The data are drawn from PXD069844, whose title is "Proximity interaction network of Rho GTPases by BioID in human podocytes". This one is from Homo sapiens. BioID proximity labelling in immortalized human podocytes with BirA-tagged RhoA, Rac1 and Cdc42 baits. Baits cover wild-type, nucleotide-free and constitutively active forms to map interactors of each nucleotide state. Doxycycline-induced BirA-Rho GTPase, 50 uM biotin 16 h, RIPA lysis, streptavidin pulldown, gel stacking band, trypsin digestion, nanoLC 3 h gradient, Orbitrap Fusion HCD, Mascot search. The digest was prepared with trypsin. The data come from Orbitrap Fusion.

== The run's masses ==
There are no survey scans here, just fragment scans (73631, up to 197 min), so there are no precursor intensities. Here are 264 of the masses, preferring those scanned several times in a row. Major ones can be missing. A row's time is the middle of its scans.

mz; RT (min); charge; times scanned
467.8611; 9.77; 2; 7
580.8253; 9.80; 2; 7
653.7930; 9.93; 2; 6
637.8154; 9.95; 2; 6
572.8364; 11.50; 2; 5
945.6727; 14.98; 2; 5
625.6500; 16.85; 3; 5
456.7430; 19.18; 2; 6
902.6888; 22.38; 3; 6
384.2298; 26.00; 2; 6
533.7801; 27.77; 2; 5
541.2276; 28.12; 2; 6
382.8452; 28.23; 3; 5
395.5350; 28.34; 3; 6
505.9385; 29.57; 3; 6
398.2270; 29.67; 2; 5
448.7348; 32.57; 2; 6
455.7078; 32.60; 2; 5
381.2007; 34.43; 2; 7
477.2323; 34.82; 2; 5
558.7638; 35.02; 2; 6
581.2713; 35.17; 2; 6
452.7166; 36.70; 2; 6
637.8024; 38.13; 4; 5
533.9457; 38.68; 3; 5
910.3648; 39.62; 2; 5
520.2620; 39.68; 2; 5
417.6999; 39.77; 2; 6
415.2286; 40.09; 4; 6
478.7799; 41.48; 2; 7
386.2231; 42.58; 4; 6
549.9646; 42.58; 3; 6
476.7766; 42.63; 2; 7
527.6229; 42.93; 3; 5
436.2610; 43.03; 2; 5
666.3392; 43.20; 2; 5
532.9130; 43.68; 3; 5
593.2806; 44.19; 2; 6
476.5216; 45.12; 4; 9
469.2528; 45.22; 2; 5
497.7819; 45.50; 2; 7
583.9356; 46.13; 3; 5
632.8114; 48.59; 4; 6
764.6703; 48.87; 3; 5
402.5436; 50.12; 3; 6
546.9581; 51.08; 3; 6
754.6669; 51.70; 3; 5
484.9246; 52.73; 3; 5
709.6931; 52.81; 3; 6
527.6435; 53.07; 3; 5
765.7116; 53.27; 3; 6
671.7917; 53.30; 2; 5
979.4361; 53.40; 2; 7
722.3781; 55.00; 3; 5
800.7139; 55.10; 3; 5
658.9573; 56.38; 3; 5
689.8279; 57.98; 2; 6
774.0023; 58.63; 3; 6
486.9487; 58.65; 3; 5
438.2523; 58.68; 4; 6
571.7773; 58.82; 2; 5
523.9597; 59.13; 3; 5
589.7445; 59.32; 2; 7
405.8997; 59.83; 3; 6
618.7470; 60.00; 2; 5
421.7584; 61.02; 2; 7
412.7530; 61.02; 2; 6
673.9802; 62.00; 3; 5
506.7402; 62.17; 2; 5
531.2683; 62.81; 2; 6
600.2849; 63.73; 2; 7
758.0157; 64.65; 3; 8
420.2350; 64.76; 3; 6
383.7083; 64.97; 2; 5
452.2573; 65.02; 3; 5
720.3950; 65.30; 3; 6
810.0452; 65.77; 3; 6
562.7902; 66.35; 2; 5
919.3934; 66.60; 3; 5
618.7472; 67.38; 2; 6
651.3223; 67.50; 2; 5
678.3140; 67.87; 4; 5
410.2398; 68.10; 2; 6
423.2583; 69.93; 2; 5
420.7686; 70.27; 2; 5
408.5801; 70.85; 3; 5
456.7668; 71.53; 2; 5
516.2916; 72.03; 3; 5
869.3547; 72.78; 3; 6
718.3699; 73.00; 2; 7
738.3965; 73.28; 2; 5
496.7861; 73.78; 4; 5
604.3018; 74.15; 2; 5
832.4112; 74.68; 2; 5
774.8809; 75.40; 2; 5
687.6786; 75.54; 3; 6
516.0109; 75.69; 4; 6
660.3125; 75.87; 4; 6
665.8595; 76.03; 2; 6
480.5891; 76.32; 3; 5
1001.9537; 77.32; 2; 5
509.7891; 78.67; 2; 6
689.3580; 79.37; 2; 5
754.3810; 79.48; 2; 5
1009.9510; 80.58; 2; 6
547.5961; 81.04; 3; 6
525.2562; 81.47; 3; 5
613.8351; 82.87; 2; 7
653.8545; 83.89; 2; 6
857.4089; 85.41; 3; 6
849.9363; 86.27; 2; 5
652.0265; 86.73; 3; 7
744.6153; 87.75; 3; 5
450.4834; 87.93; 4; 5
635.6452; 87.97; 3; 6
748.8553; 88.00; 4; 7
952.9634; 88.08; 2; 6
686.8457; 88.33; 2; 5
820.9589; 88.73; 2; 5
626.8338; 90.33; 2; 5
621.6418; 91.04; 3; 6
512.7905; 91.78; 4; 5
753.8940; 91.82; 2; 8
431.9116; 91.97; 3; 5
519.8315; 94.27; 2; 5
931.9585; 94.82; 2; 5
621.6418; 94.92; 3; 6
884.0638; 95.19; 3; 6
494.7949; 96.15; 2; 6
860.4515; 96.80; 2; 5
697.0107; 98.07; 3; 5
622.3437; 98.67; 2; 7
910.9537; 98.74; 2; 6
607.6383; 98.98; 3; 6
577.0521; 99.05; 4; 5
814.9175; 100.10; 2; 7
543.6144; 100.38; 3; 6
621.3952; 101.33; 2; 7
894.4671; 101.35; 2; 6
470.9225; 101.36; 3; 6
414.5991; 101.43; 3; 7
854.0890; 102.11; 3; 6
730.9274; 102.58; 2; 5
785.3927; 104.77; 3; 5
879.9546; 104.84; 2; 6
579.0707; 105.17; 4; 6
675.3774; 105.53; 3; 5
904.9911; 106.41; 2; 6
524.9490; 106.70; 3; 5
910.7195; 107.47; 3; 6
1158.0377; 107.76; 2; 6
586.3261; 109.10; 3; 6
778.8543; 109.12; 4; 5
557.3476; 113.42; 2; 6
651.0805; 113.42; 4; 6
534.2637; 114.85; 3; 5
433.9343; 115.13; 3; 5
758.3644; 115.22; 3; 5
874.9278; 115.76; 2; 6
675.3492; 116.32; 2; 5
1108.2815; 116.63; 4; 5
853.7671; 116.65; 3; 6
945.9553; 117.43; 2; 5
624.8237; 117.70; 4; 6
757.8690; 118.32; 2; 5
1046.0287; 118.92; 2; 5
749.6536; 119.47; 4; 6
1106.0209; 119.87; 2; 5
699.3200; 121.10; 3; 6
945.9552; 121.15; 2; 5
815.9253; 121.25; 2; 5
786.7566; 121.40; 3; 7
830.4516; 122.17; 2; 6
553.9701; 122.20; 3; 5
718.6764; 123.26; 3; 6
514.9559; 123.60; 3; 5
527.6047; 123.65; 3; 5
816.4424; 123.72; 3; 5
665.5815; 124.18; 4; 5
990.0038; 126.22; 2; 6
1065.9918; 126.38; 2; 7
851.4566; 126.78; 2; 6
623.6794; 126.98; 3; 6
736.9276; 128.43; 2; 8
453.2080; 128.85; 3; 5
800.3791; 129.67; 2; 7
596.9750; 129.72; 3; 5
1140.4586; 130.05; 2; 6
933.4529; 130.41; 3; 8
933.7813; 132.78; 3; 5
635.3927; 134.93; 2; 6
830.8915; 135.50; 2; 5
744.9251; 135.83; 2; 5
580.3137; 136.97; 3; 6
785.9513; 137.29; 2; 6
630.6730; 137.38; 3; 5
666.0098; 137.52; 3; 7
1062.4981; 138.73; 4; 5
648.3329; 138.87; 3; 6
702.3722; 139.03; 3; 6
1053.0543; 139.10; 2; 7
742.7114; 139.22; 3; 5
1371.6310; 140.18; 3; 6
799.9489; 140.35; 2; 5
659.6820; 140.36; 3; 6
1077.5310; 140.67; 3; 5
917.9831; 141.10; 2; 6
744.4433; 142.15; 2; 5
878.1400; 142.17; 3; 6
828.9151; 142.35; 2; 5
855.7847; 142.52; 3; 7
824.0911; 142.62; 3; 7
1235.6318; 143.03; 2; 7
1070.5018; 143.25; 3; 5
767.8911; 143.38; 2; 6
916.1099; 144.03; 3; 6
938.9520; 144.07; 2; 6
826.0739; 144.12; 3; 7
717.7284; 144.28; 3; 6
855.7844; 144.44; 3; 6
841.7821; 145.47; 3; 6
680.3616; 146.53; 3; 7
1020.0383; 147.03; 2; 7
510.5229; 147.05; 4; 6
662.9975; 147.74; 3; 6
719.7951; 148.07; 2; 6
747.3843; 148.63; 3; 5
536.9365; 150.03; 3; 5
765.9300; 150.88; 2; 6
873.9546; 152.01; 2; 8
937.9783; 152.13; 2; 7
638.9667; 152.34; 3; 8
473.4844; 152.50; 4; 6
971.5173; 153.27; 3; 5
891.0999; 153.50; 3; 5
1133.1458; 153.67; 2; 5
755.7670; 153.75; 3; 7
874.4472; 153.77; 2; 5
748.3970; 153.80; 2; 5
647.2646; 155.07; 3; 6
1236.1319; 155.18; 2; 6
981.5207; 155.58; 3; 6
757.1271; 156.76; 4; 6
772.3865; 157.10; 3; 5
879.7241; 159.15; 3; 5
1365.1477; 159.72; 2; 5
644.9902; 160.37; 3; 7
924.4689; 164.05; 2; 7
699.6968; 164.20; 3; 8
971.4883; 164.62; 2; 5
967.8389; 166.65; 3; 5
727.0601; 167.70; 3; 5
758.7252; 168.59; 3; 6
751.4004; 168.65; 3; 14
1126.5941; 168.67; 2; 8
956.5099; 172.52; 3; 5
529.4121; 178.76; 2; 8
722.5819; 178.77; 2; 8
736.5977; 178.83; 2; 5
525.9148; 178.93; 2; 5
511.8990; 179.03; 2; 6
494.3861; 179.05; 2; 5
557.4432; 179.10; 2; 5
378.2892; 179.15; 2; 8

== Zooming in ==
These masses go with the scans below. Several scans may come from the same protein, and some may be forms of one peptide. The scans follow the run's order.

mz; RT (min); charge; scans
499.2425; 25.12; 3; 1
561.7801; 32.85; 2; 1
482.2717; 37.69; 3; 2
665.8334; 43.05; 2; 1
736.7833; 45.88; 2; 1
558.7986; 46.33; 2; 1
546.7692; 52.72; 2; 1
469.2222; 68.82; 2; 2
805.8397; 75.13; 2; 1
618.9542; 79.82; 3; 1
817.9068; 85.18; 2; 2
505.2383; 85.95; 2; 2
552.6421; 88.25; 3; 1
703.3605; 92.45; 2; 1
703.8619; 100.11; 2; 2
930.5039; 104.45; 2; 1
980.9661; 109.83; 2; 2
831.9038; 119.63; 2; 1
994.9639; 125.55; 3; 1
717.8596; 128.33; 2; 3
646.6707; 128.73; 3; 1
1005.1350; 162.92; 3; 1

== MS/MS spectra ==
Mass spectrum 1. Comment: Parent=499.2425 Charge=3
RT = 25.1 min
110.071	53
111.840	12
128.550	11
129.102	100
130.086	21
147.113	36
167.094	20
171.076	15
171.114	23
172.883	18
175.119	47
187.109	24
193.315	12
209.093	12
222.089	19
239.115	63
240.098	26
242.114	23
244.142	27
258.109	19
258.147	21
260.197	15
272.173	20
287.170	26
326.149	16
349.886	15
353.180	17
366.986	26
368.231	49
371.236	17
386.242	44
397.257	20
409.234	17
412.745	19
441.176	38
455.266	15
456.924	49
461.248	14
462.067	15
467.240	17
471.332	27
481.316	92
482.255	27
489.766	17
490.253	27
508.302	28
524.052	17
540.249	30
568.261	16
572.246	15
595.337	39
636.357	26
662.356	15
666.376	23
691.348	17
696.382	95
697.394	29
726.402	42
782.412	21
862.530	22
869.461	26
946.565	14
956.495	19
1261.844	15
Best match: THSDVSSEQQHLK
Probability: 99%
Ion assignments: y1-H2O 129.102, b2 239.115, immonium H 110.071, b4 441.176, y1 147.113, b5 540.249, y5-NH3 636.357, y7 869.461, y6 782.412, y1-NH3 130.086, y3 397.257, y8 956.495, b3 326.149, y2 260.197

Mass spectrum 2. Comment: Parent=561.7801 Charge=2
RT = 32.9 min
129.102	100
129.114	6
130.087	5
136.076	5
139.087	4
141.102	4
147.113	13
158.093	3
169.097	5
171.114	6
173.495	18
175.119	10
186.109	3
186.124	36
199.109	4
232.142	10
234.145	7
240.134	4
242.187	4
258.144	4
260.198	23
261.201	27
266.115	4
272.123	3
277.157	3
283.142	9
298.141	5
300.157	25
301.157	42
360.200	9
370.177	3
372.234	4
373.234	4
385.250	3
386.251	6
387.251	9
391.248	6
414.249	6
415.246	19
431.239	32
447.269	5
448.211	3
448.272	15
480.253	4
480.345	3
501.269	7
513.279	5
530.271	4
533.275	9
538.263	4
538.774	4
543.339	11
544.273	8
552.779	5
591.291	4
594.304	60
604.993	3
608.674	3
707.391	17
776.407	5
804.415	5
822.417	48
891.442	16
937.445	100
Best match: GKDS(fo)LYAQGR
Probability: 90%
Ion assignments: y8 937.445, y5 594.304, y7 822.417, b3 301.157, b2 186.124, y4 431.239, y6 707.391, y1 175.119, y2 232.142, y9^2 533.275, y3 360.200, b3-H2O 283.142, immonium R 129.114, parent-H2O^2 552.779, b2-NH3 169.097, immonium Y 136.076, y7-H2O 804.415, internal LY 277.157, y1-NH3 158.093

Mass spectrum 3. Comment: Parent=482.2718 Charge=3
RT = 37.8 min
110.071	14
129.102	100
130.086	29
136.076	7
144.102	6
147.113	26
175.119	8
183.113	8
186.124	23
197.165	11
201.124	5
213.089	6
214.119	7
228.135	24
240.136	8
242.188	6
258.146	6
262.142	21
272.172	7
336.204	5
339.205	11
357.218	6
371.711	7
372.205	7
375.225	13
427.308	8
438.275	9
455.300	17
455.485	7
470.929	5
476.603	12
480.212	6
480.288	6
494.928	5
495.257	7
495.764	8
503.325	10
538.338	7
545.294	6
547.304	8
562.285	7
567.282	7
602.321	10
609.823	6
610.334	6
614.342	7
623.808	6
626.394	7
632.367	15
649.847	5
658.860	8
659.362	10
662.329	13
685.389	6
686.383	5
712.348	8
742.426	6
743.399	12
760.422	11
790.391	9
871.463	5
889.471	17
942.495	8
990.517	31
Best match: KLNVTEQEKIDK
Probability: 99%
Ion assignments: y1-H2O 129.102, y8 990.517, y1-NH3 130.086, y1 147.113, internal LN 228.135, internal NV-CO 186.124, y2 262.142, b4 455.300, y7 889.471, y5 632.367, y3 375.225, parent-NH3^3 476.603, y6-NH3 743.399, b3-NH3 339.205, y6 760.422, y4 503.325, y10^2 602.321, y11^2 isotope 659.362, b4-NH3 438.275, b8 942.495, internal VT-H2O 183.113, internal EK-H2O 240.136, y11^2 658.860, y8^2 495.764, a4 427.308, internal NV 214.119, y6-NH3^2 372.205, y5-H2O 614.342, b5-H2O 538.338, y6-H2O^2 371.711, internal EK 258.146, y3-H2O 357.218, y9^2 545.294, b2 242.188, y6-H2O 742.426, b6 685.389, internal VT 201.124, b11^2 649.847, y7-H2O 871.463

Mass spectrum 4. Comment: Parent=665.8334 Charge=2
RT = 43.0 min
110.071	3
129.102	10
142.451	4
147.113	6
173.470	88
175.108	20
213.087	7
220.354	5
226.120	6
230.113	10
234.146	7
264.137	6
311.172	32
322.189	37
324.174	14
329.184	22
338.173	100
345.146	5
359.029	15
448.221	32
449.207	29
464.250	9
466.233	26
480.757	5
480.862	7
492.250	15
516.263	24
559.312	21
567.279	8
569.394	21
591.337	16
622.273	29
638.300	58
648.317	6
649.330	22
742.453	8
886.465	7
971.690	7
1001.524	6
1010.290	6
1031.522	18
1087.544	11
Best match: GSVSNAQQPDLSK
Probability: 90%
Ion assignments: y5 559.312, y9-NH3^2 492.250, y10 1087.544, y1-H2O 129.102, y2 234.146, y8 886.465, y1 147.113, b3-H2O 226.120

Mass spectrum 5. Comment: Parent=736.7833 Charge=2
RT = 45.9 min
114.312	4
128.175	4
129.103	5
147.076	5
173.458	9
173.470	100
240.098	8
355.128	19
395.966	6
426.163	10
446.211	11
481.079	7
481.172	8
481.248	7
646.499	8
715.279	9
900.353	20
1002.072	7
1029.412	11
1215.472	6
Best match: EQDAEGQDYC(cm)TR
Probability: 90%
Ion assignments: y7 900.353, b3-H2O 355.128, y8 1029.412, b4-H2O 426.163, y5 715.279, b2-H2O 240.098, y10 1215.472

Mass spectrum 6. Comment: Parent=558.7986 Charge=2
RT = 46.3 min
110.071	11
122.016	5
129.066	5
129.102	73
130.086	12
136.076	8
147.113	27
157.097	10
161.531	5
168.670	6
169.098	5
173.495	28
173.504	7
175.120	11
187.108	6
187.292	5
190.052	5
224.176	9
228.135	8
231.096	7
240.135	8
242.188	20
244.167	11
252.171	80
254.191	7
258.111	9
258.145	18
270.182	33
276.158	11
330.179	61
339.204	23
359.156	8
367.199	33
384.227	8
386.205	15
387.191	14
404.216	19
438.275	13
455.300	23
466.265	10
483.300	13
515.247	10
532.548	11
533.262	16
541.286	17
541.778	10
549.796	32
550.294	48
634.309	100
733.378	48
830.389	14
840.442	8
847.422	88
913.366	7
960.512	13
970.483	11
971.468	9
Best match: (fo)-KLNVTEQEK
Probability: 85%
Ion assignments: y5 634.309, y7 847.422, b2-H2O 252.171, a1 129.102, parent-NH3^2 550.294, y6 733.378, b2 270.182, b3-NH3 367.199, parent-H2O^2 549.796, y1 147.113, a4 455.300, a2 242.188, y3 404.216, y2-H2O 258.145, y4 533.262, y3-H2O 386.205, y7-NH3 830.389, y3-NH3 387.191, b4 483.300, y8 960.512, y1-NH3 130.086, b8 970.483, y2 276.158, b1 157.097, y4-H2O 515.247, b4-NH3 466.265, internal EQ 258.111, internal TEQ 359.156, internal LN 228.135, b3 384.227

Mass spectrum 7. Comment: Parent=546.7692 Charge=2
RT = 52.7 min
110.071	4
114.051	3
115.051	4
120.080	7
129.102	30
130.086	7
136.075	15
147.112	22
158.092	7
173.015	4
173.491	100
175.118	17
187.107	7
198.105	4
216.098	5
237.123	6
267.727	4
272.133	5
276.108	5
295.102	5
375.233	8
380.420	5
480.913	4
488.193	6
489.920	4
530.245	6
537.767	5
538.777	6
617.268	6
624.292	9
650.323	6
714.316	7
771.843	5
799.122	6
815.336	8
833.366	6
Best match: unknown

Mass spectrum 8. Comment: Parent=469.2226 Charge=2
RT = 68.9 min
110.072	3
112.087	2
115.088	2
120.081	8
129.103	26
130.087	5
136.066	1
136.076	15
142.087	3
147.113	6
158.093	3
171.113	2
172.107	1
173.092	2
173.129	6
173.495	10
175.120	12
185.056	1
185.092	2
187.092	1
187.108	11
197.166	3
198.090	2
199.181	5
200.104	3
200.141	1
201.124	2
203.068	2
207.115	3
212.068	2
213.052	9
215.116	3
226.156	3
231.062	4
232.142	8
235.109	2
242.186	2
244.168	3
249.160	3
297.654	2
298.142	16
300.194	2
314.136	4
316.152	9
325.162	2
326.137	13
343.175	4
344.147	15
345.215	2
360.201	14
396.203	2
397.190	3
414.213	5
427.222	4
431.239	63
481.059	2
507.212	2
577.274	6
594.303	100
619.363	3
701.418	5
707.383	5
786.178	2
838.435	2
Against scan 2, this peptide measures about 185.11 Da lighter. Recurring here: scan 2's y1, y2, y3, y4, y5 and y6.
Best match: (fo)-DSLYAQGR
Probability: 85%
Other possibilities: DS(fo)LYAQGR, probability 5%
Ion assignments (first sequence): y5 594.303, y4 431.239, immonium Y 136.076, b3 344.147, y3 360.201, b3-H2O 326.137, y1 175.120, a3 316.152, b2-H2O 213.052, y2 232.142, y5-NH3 577.274, internal SL-CO 173.129, y6 707.383, y4-NH3 414.213, b2 231.062, y3-NH3 343.175, internal YA-CO 207.115, y2-NH3 215.116, internal AQ 200.104, y1-NH3 158.093, immonium R-NH3 112.087, internal YA 235.109, a2 203.068, internal SL 201.124, b4 507.212, y5^2 297.654, internal AQ-CO 172.107

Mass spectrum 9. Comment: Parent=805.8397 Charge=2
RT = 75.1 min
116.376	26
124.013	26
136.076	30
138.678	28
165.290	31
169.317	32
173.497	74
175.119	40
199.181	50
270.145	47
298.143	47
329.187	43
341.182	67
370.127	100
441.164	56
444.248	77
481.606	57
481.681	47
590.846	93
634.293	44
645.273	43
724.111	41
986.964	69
Best match: unidentified

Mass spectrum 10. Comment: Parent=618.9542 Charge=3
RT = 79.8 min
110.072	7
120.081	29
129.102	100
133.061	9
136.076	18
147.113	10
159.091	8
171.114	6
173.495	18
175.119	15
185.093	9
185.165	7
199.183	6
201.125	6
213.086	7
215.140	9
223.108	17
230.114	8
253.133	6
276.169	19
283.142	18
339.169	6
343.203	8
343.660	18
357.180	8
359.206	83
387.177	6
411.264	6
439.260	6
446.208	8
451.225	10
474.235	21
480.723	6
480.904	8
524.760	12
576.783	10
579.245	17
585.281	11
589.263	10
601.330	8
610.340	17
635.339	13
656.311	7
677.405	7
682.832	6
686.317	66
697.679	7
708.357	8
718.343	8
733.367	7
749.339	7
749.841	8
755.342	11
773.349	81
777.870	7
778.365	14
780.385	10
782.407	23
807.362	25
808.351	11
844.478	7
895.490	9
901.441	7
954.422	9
Best match: (fo)-SGKYDLDFKSPDDPSR
Probability: 70%
Other possibilities: S(fo)GKYDLDFKSPDDPSR, probability 15%
Ion assignments (first sequence): y3 359.206, y7 773.349, y6 686.317, immonium F 120.081, b7 807.362, y4 474.235, y6^2 343.660, b3-H2O 283.142, immonium Y 136.076, b5 579.245, y1 175.119, y9^2 524.760, y7-H2O 755.342, b10^2 585.281, y8^2 451.225, y5 589.263, internal SP 185.093, b8 954.422, b4-H2O 446.208, y13^2 777.870, y8 901.441, internal PD 213.086, y7^2 387.177

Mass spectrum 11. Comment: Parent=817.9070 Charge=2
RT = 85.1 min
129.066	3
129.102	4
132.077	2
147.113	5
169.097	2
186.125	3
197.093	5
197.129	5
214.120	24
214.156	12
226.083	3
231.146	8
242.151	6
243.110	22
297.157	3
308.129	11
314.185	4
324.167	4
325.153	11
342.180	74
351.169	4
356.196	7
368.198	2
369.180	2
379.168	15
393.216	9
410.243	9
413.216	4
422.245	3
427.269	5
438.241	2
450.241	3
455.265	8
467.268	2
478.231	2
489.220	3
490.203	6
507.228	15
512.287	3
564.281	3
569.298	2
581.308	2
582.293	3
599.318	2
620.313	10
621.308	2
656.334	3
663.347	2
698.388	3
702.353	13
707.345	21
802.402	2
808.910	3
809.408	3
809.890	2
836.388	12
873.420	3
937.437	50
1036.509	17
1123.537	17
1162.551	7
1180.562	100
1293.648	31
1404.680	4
Best match: VNQIGSVTESLQAC(cm)K
Probability: 90%
Other possibilities: VNQIGSVTESIQAC(cm)K, probability 10%
Ion assignments (first sequence): y11 1180.562, b3 342.180, y8 937.437, y12 1293.648, b2 214.120, internal NQ 243.110, y6 707.345, y9 1036.509, y10 1123.537, y3 379.168, y4 507.228, y13-H2O^2 702.353, y7 836.388, internal QI-CO 214.156, y2 308.129, b3-NH3 325.153, y5 620.313, b4 455.265, internal NQI 356.196, y11-H2O 1162.551, internal QI 242.151, y4-NH3 490.203, y1 147.113, b2-NH3 197.093, a4 427.269, a3 314.185, b3-H2O 324.167, internal NQIG 413.216, y1-H2O 129.102, y13-NH3 1404.680, parent-H2O^2 isotope 809.408, a2 186.125, y4-H2O 489.220, b6-NH3 582.293, b7 698.388, b5 512.287, parent-H2O^2 808.910, b4-NH3 438.241, b6-H2O 581.308, b6 599.318

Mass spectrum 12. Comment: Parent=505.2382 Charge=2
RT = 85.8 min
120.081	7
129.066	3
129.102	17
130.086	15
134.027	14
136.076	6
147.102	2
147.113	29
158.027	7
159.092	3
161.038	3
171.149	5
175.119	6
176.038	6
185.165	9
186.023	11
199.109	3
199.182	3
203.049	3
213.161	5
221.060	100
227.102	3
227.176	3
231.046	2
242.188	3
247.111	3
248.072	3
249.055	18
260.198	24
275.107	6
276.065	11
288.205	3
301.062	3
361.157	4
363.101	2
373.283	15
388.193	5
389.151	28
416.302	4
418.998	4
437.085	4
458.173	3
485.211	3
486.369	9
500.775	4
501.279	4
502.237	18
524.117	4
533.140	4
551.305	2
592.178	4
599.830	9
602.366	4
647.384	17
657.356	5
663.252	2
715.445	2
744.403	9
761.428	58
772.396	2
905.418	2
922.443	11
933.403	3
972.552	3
Best match: SC(cm)NC(cm)LLLK
Probability: 99%
Ion assignments: a2 221.060, y6 761.428, y1 147.113, internal NC(cm)L 389.151, y2 260.198, b2 249.055, internal NC(cm)LL 502.237, y1-H2O 129.102, y5 647.384, y3 373.283, y1-NH3 130.086, internal C(cm)N 276.065, y7 922.443, y6-NH3 744.403, y4 486.369, internal C(cm)L 275.107, internal C(cm)LL 388.193, internal C(cm)NC(cm) 437.085, internal C(cm)LLL 501.279, b4 524.117, internal LL 227.176, y2-H2O 242.188, internal C(cm)L-CO 247.111, internal LL-CO 199.182, internal C(cm)N-CO 248.072, y7-NH3 905.418, b2-H2O 231.046, b3 363.101

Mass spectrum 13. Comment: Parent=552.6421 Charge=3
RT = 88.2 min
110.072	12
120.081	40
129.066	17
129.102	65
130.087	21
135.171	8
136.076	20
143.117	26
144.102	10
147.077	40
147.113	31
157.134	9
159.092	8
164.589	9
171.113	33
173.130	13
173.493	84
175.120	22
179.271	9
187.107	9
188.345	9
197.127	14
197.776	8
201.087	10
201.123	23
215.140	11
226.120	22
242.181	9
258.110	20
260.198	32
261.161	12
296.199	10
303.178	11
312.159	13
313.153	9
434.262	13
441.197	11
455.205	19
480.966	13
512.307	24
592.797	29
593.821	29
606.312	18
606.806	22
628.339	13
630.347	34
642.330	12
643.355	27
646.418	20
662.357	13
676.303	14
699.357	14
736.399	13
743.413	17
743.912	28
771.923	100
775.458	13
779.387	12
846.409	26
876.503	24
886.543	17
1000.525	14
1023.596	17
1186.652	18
Best match: IGAEVYHNLK(cm)NVIK
Probability: 70%
Ion assignments: y13^2 771.923, y1-H2O 129.102, b2 171.113, y2 260.198, y1 147.113, y9^2 593.821, y12^2 isotope 743.912, y10^2 643.355, a2 143.117, y8^2 512.307, y1-NH3 130.087, immonium Y 136.076, internal GAE 258.110, y9 1186.652, y12^2 743.413, y8 1023.596, y7 886.543, immonium H 110.072

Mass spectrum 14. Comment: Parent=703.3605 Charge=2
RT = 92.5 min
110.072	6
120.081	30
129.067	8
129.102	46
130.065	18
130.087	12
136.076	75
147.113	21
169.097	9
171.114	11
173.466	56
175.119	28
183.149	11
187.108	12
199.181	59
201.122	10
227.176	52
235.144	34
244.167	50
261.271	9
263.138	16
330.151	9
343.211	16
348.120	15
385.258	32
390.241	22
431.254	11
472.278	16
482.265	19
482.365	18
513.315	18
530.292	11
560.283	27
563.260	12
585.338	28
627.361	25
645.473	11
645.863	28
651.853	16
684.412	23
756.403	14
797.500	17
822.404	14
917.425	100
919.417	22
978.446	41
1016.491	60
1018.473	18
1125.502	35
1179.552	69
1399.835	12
Best match: ILYVC(cm)ENQPLR
Probability: 99%
Ion assignments: y7 917.425, immonium Y 136.076, y9 1179.552, y8 1016.491, a2 199.181, b2 227.176, internal YV-CO 235.144, y3 385.258, y1 175.119, y5 627.361, b3 390.241, y4 513.315, internal YV 263.138, y6 756.403

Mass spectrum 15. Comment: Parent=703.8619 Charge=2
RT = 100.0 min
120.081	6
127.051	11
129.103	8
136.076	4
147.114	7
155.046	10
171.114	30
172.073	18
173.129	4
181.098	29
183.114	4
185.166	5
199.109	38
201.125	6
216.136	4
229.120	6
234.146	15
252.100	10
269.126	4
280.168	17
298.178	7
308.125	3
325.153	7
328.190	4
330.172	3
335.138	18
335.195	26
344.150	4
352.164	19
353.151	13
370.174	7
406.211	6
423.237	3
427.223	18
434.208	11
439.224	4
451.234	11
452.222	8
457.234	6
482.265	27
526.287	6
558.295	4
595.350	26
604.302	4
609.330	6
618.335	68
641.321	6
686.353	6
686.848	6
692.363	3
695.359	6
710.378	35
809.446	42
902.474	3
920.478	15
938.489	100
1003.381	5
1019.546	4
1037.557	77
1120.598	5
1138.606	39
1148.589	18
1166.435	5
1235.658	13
Best match: GNPTVEVDLFTSK
Probability: 99%
Ion assignments: y8 938.489, y9 1037.557, y11^2 618.335, y7 809.446, y10 1138.606, internal PT 199.109, y6 710.378, internal PT-CO 171.114, internal PT-H2O 181.098, y4 482.265, y5 595.350, y3 335.195, b4-H2O 352.164, b2 172.073, internal PTVE 427.223, internal PTV-H2O 280.168, y8-H2O 920.478, y2 234.146, y11 1235.658, b4-NH3 353.151, b5-H2O 451.234, b3-NH3 252.100, b2-NH3 155.046, y1-H2O 129.103, y1 147.114, internal PTV 298.178, b4 370.174, internal EVDL 457.234, internal PTVEVD 641.321, internal PTVEV 526.287, internal TV 201.125, internal VE 229.120, parent-NH3^2 695.359, y11-H2O^2 609.330, immonium F 120.081, y10-H2O 1120.598, y2-H2O 216.136, internal TV-CO 173.129, b3 269.126, internal EVD 344.150, internal TV-H2O 183.114, y9-H2O 1019.546, internal VEV 328.190, y6-H2O 692.363

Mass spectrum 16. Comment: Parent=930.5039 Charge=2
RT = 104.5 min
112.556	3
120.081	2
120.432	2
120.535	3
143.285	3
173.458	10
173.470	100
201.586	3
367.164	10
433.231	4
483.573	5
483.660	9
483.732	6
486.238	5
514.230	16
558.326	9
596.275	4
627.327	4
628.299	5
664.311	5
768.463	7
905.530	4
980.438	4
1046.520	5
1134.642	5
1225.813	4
Best match: (pyro)-QPSAFIVTQHPLPNTVK
Probability: 90%
Ion assignments: b5 514.230, b4 367.164, y5 558.326, y7 768.463, a5 486.238, y10 1134.642, b6 627.327, y8 905.530, immonium F 120.081

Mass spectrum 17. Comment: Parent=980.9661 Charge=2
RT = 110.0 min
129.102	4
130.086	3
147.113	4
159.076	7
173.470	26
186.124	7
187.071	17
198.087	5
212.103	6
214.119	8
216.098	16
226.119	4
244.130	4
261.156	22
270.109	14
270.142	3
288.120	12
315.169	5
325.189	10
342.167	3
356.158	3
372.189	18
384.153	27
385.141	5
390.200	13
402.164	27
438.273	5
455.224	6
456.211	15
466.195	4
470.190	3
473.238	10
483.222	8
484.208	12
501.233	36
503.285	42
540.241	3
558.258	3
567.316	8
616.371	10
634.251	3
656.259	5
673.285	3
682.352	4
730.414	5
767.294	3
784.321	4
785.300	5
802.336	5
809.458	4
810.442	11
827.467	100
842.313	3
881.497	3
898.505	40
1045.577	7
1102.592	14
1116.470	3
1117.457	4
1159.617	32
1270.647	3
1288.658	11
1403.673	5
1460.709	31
Best match: DATNVGDEGGFAPNILENK
Probability: 99%
Ion assignments: y7 827.467, y4 503.285, y8 898.505, b5 501.233, y11 1159.617, y14 1460.709, b4-H2O 384.153, b4 402.164, y2 261.156, y3-H2O 372.189, b2 187.071, internal TN 216.098, y10 1102.592, b3-H2O 270.109, y3 390.200, b5-NH3 484.208, b3 288.120, y12 1288.658, y7-NH3 810.442, a5 473.238, internal PNI 325.189, y5 616.371, b5-H2O 483.222, internal PNILE 567.316, internal NV 214.119, y9 1045.577, internal NV-CO 186.124, a2 159.076, internal PN 212.103, b8-NH3 785.300, internal TN-H2O 198.087, internal TNV 315.169, b4-NH3 385.141, y13 1403.673, b7-NH3 656.259, internal PNIL 438.273, y6 730.414, b8 802.336, y1 147.113, b12-NH3 1117.457, y7-H2O 809.458, b8-H2O 784.321, y1-H2O 129.102, y2-NH3 244.130, b6-H2O 540.241, b7 673.285, b9-NH3 842.313, b12-H2O 1116.470, b6 558.258, y1-NH3 130.086, y12-H2O 1270.647

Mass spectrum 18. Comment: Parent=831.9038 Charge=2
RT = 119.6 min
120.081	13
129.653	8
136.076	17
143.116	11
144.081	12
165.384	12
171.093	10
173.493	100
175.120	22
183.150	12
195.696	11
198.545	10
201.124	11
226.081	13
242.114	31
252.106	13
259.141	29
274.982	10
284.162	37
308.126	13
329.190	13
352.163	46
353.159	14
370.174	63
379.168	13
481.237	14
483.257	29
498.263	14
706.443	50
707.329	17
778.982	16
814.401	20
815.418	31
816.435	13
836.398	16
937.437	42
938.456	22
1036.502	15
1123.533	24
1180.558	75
Compared with scan 11, the neutral mass is about 27.99 Da heavier. Recurring here: scan 11's y2, y3, y8, y9, y10 and y11. Moved by the same mass: that scan's b2 to 242.114, b3 to 370.174, b4 to 483.257.
Best match: (fo)-VNQIGSVTESLQAC(cm)K
Probability: 90%
Ion assignments: y11 1180.558, b3 370.174, b3-H2O 352.163, y8 937.437, b2 242.114, b4 483.257, y10 1123.533, b9-H2O 938.456, y9 1036.502, y2 308.126, y3 379.168, internal VT 201.124

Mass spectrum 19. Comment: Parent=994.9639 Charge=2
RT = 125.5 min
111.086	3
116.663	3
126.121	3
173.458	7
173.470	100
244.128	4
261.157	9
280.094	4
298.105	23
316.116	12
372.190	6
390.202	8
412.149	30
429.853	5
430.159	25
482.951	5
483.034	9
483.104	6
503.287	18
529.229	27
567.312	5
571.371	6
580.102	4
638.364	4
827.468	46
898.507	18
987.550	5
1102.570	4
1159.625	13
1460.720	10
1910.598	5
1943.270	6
Against scan 17, this peptide measures about 28.00 Da heavier. Shared peaks include that scan's y2, y3, y4, y7, y8, y11 and y14. Moved by the same mass: that scan's b3 to 316.116, b4 to 430.159, b5 to 529.229.
Best match: (fo)-DATNVGDEGGFAPNILENK
Probability: 85%
Ion assignments: y7 827.468, b4-H2O 412.149, b5 529.229, b4 430.159, b3-H2O 298.105, y8 898.507, y4 503.287, y11 1159.625, b3 316.116, y14 1460.720, y2 261.157, y3 390.202, y3-H2O 372.190, y2-NH3 244.128

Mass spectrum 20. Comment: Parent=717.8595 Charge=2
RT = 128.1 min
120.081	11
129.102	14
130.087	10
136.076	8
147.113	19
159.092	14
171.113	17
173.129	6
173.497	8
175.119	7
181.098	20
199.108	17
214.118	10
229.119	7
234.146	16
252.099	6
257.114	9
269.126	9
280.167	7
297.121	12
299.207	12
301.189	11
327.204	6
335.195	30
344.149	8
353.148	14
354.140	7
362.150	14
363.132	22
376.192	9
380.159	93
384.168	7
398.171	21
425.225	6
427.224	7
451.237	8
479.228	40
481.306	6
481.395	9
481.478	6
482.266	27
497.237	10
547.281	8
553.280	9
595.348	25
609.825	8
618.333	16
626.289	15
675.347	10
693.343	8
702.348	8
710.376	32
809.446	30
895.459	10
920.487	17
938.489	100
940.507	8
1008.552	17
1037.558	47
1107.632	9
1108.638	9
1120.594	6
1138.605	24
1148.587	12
Against scan 15, this peptide measures about 28.00 Da heavier. Shared peaks include that scan's y4, y5, y6, y7, y8, y9, y10 and y11^2. Shifted by that mass: that scan's b3 to 297.121, b4 to 398.171.
Best match: (fo)-GNPTVEVDLFTSK
Probability: 90%
Ion assignments: y8 938.489, b4-H2O 380.159, y9 1037.558, b5-H2O 479.228, y6 710.376, y7 809.446, y3 335.195, y4 482.266, y5 595.348, y10 1138.605, b4 398.171, internal PT-H2O 181.098, y1 147.113, internal PT 199.108, internal PT-CO 171.113, y11^2 618.333, y2 234.146, y1-H2O 129.102, b3 297.121, immonium F 120.081, y1-NH3 130.087, b5 497.237, a3 269.126, internal DLF 376.192, internal EVD 344.149, y11-NH3^2 609.825, y6-NH3 693.343, internal PTVE 427.224, internal VE 229.119, y10-H2O 1120.594

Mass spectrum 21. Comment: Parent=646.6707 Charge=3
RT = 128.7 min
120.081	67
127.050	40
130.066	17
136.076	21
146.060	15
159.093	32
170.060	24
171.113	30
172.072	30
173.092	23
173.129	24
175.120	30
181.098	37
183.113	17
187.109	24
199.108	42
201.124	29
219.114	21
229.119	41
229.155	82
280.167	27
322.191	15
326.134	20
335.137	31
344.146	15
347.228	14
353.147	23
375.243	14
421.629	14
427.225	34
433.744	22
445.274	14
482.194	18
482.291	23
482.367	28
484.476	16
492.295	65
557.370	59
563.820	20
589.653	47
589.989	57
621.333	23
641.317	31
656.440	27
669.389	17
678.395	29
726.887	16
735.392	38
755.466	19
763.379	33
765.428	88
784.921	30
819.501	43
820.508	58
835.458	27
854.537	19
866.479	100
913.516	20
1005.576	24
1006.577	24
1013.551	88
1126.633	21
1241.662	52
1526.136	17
Against scan 15, the neutral mass is about 531.28 Da heavier. Shared peaks include scan 15's b2. Shifted by that mass: scan 15's y1 to 678.395 (y5 here), y2 to 765.428 (y6 here), y3 to 866.479 (y7 here), y4 to 1013.551 (y8 here), y5 to 1126.633 (y9 here).
Best match: GNPTVEVDLFTSK(cm)GLFR
Probability: 75%
Ion assignments: y7 866.479, y8 1013.551, y6 765.428, immonium F 120.081, y4 492.295, y15^3 isotope 589.989, y10 1241.662, y15^3 589.653, y12^2 735.392, internal PTVE 427.225, internal PTVEVD 641.317, b2 172.072, y1 175.120, y13^2 784.921, y5 678.395, y14^2 835.458, y10^2 621.333, b4-NH3 353.147, y7^2 433.744, y9 1126.633, y9^2 563.820, internal EVD-H2O 326.134, y12-NH3^2 726.887, internal EVD 344.146, y2 322.191

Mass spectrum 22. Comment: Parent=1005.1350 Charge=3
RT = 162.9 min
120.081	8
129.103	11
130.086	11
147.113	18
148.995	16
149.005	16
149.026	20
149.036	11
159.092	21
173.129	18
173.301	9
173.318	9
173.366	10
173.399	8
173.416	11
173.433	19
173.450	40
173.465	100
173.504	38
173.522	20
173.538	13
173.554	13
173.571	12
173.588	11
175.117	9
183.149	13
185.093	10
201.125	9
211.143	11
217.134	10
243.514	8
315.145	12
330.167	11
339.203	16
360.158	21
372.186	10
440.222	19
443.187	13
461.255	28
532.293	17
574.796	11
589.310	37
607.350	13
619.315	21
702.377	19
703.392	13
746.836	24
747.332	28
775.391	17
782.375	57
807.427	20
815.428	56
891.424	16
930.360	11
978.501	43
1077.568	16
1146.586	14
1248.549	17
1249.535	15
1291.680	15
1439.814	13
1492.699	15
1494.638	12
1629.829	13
Best match: (fo)-SFIKDYPVVSIEDPFDQDDWGAWQK
Probability: 55%
Other possibilities: S(fo)FIKDYPVVSIEDPFDQDDWGAWQK, probability 20%
Ion assignments (first sequence): b6 782.375, b8 978.501, y5 589.310, y12^2 isotope 747.332, y3 461.255, y12^2 746.836, internal DPF 360.158, immonium W 159.092, b5 619.315, b7^2 440.222, y1 147.113, y4 532.293, y10 1248.549, y6 775.391, b9 1077.568, b10-H2O 1146.586, internal WGA 315.145, y1-H2O 129.103, y1-NH3 130.086, internal SIE 330.167, immonium F 120.081

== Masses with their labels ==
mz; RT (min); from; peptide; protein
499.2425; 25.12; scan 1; THSDVSSEQQHLK; NR3C1
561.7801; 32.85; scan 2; GKDS(fo)LYAQGR; RPL36AL
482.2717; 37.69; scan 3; KLNVTEQEKIDK; ENO1
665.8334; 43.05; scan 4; GSVSNAQQPDLSK; NR3C1
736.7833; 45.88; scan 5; EQDAEGQDYC(cm)TR; SLFN11 (or a close relative)
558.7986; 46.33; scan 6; (fo)-KLNVTEQEK; ENO1
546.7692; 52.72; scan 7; unknown; -
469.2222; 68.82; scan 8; (fo)-DSLYAQGR (site uncertain); RPL36AL
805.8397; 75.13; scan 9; unknown; -
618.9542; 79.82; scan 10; (fo)-SGKYDLDFKSPDDPSR (site uncertain); ENO1
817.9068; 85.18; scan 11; VNQIGSVTESLQAC(cm)K; ENO1 (or a close relative)
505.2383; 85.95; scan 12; SC(cm)NC(cm)LLLK; ENO1
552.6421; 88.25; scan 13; IGAEVYHNLK(cm)NVIK (uncertain); ENO1, if the peptide is right
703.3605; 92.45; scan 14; ILYVC(cm)ENQPLR; SLFN11 (or a close relative)
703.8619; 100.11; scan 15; GNPTVEVDLFTSK; ENO1
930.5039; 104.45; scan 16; (pyro)-QPSAFIVTQHPLPNTVK; PTPRM
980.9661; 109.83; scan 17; DATNVGDEGGFAPNILENK; ENO1
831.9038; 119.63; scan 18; (fo)-VNQIGSVTESLQAC(cm)K; ENO1 (or a close relative)
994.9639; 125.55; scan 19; (fo)-DATNVGDEGGFAPNILENK; ENO1
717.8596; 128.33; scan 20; (fo)-GNPTVEVDLFTSK; ENO1
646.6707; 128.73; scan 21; GNPTVEVDLFTSK(cm)GLFR (uncertain); ENO1, if the peptide is right
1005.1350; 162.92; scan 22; (fo)-SFIKDYPVVSIEDPFDQDDWGAWQK (uncertain); ENO1, if the peptide is right

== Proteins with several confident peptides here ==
- Scans 1 and 4: 2 peptides of Glucocorticoid receptor (NR3C1, P04150). These scans cover residues 68-80 and 159-171 of its 777 residues.
- Scans 2 and 8: 2 peptides of Ribosomal protein eL42-like (RPL36AL, Q969Q0). These scans cover residues 29-38 of its 106 residues.
- Scans 3, 6, 10, 11, 12, 15, 17, 18, 19 and 20: 7 peptides of Alpha-enolase (ENO1, P06733). These scans cover residues 16-28, 81-92, 203-221, 254-269 and 336-358 of its 434 residues. 1 of the peptides could also come from a close relative. Scans 13, 21 and 22 may belong here too.
- Scans 5 and 14: 2 peptides of Schlafen family member 11 (SLFN11, Q7Z7L1). These scans cover residues 478-489 and 627-637 of its 901 residues. Each could also come from a close relative.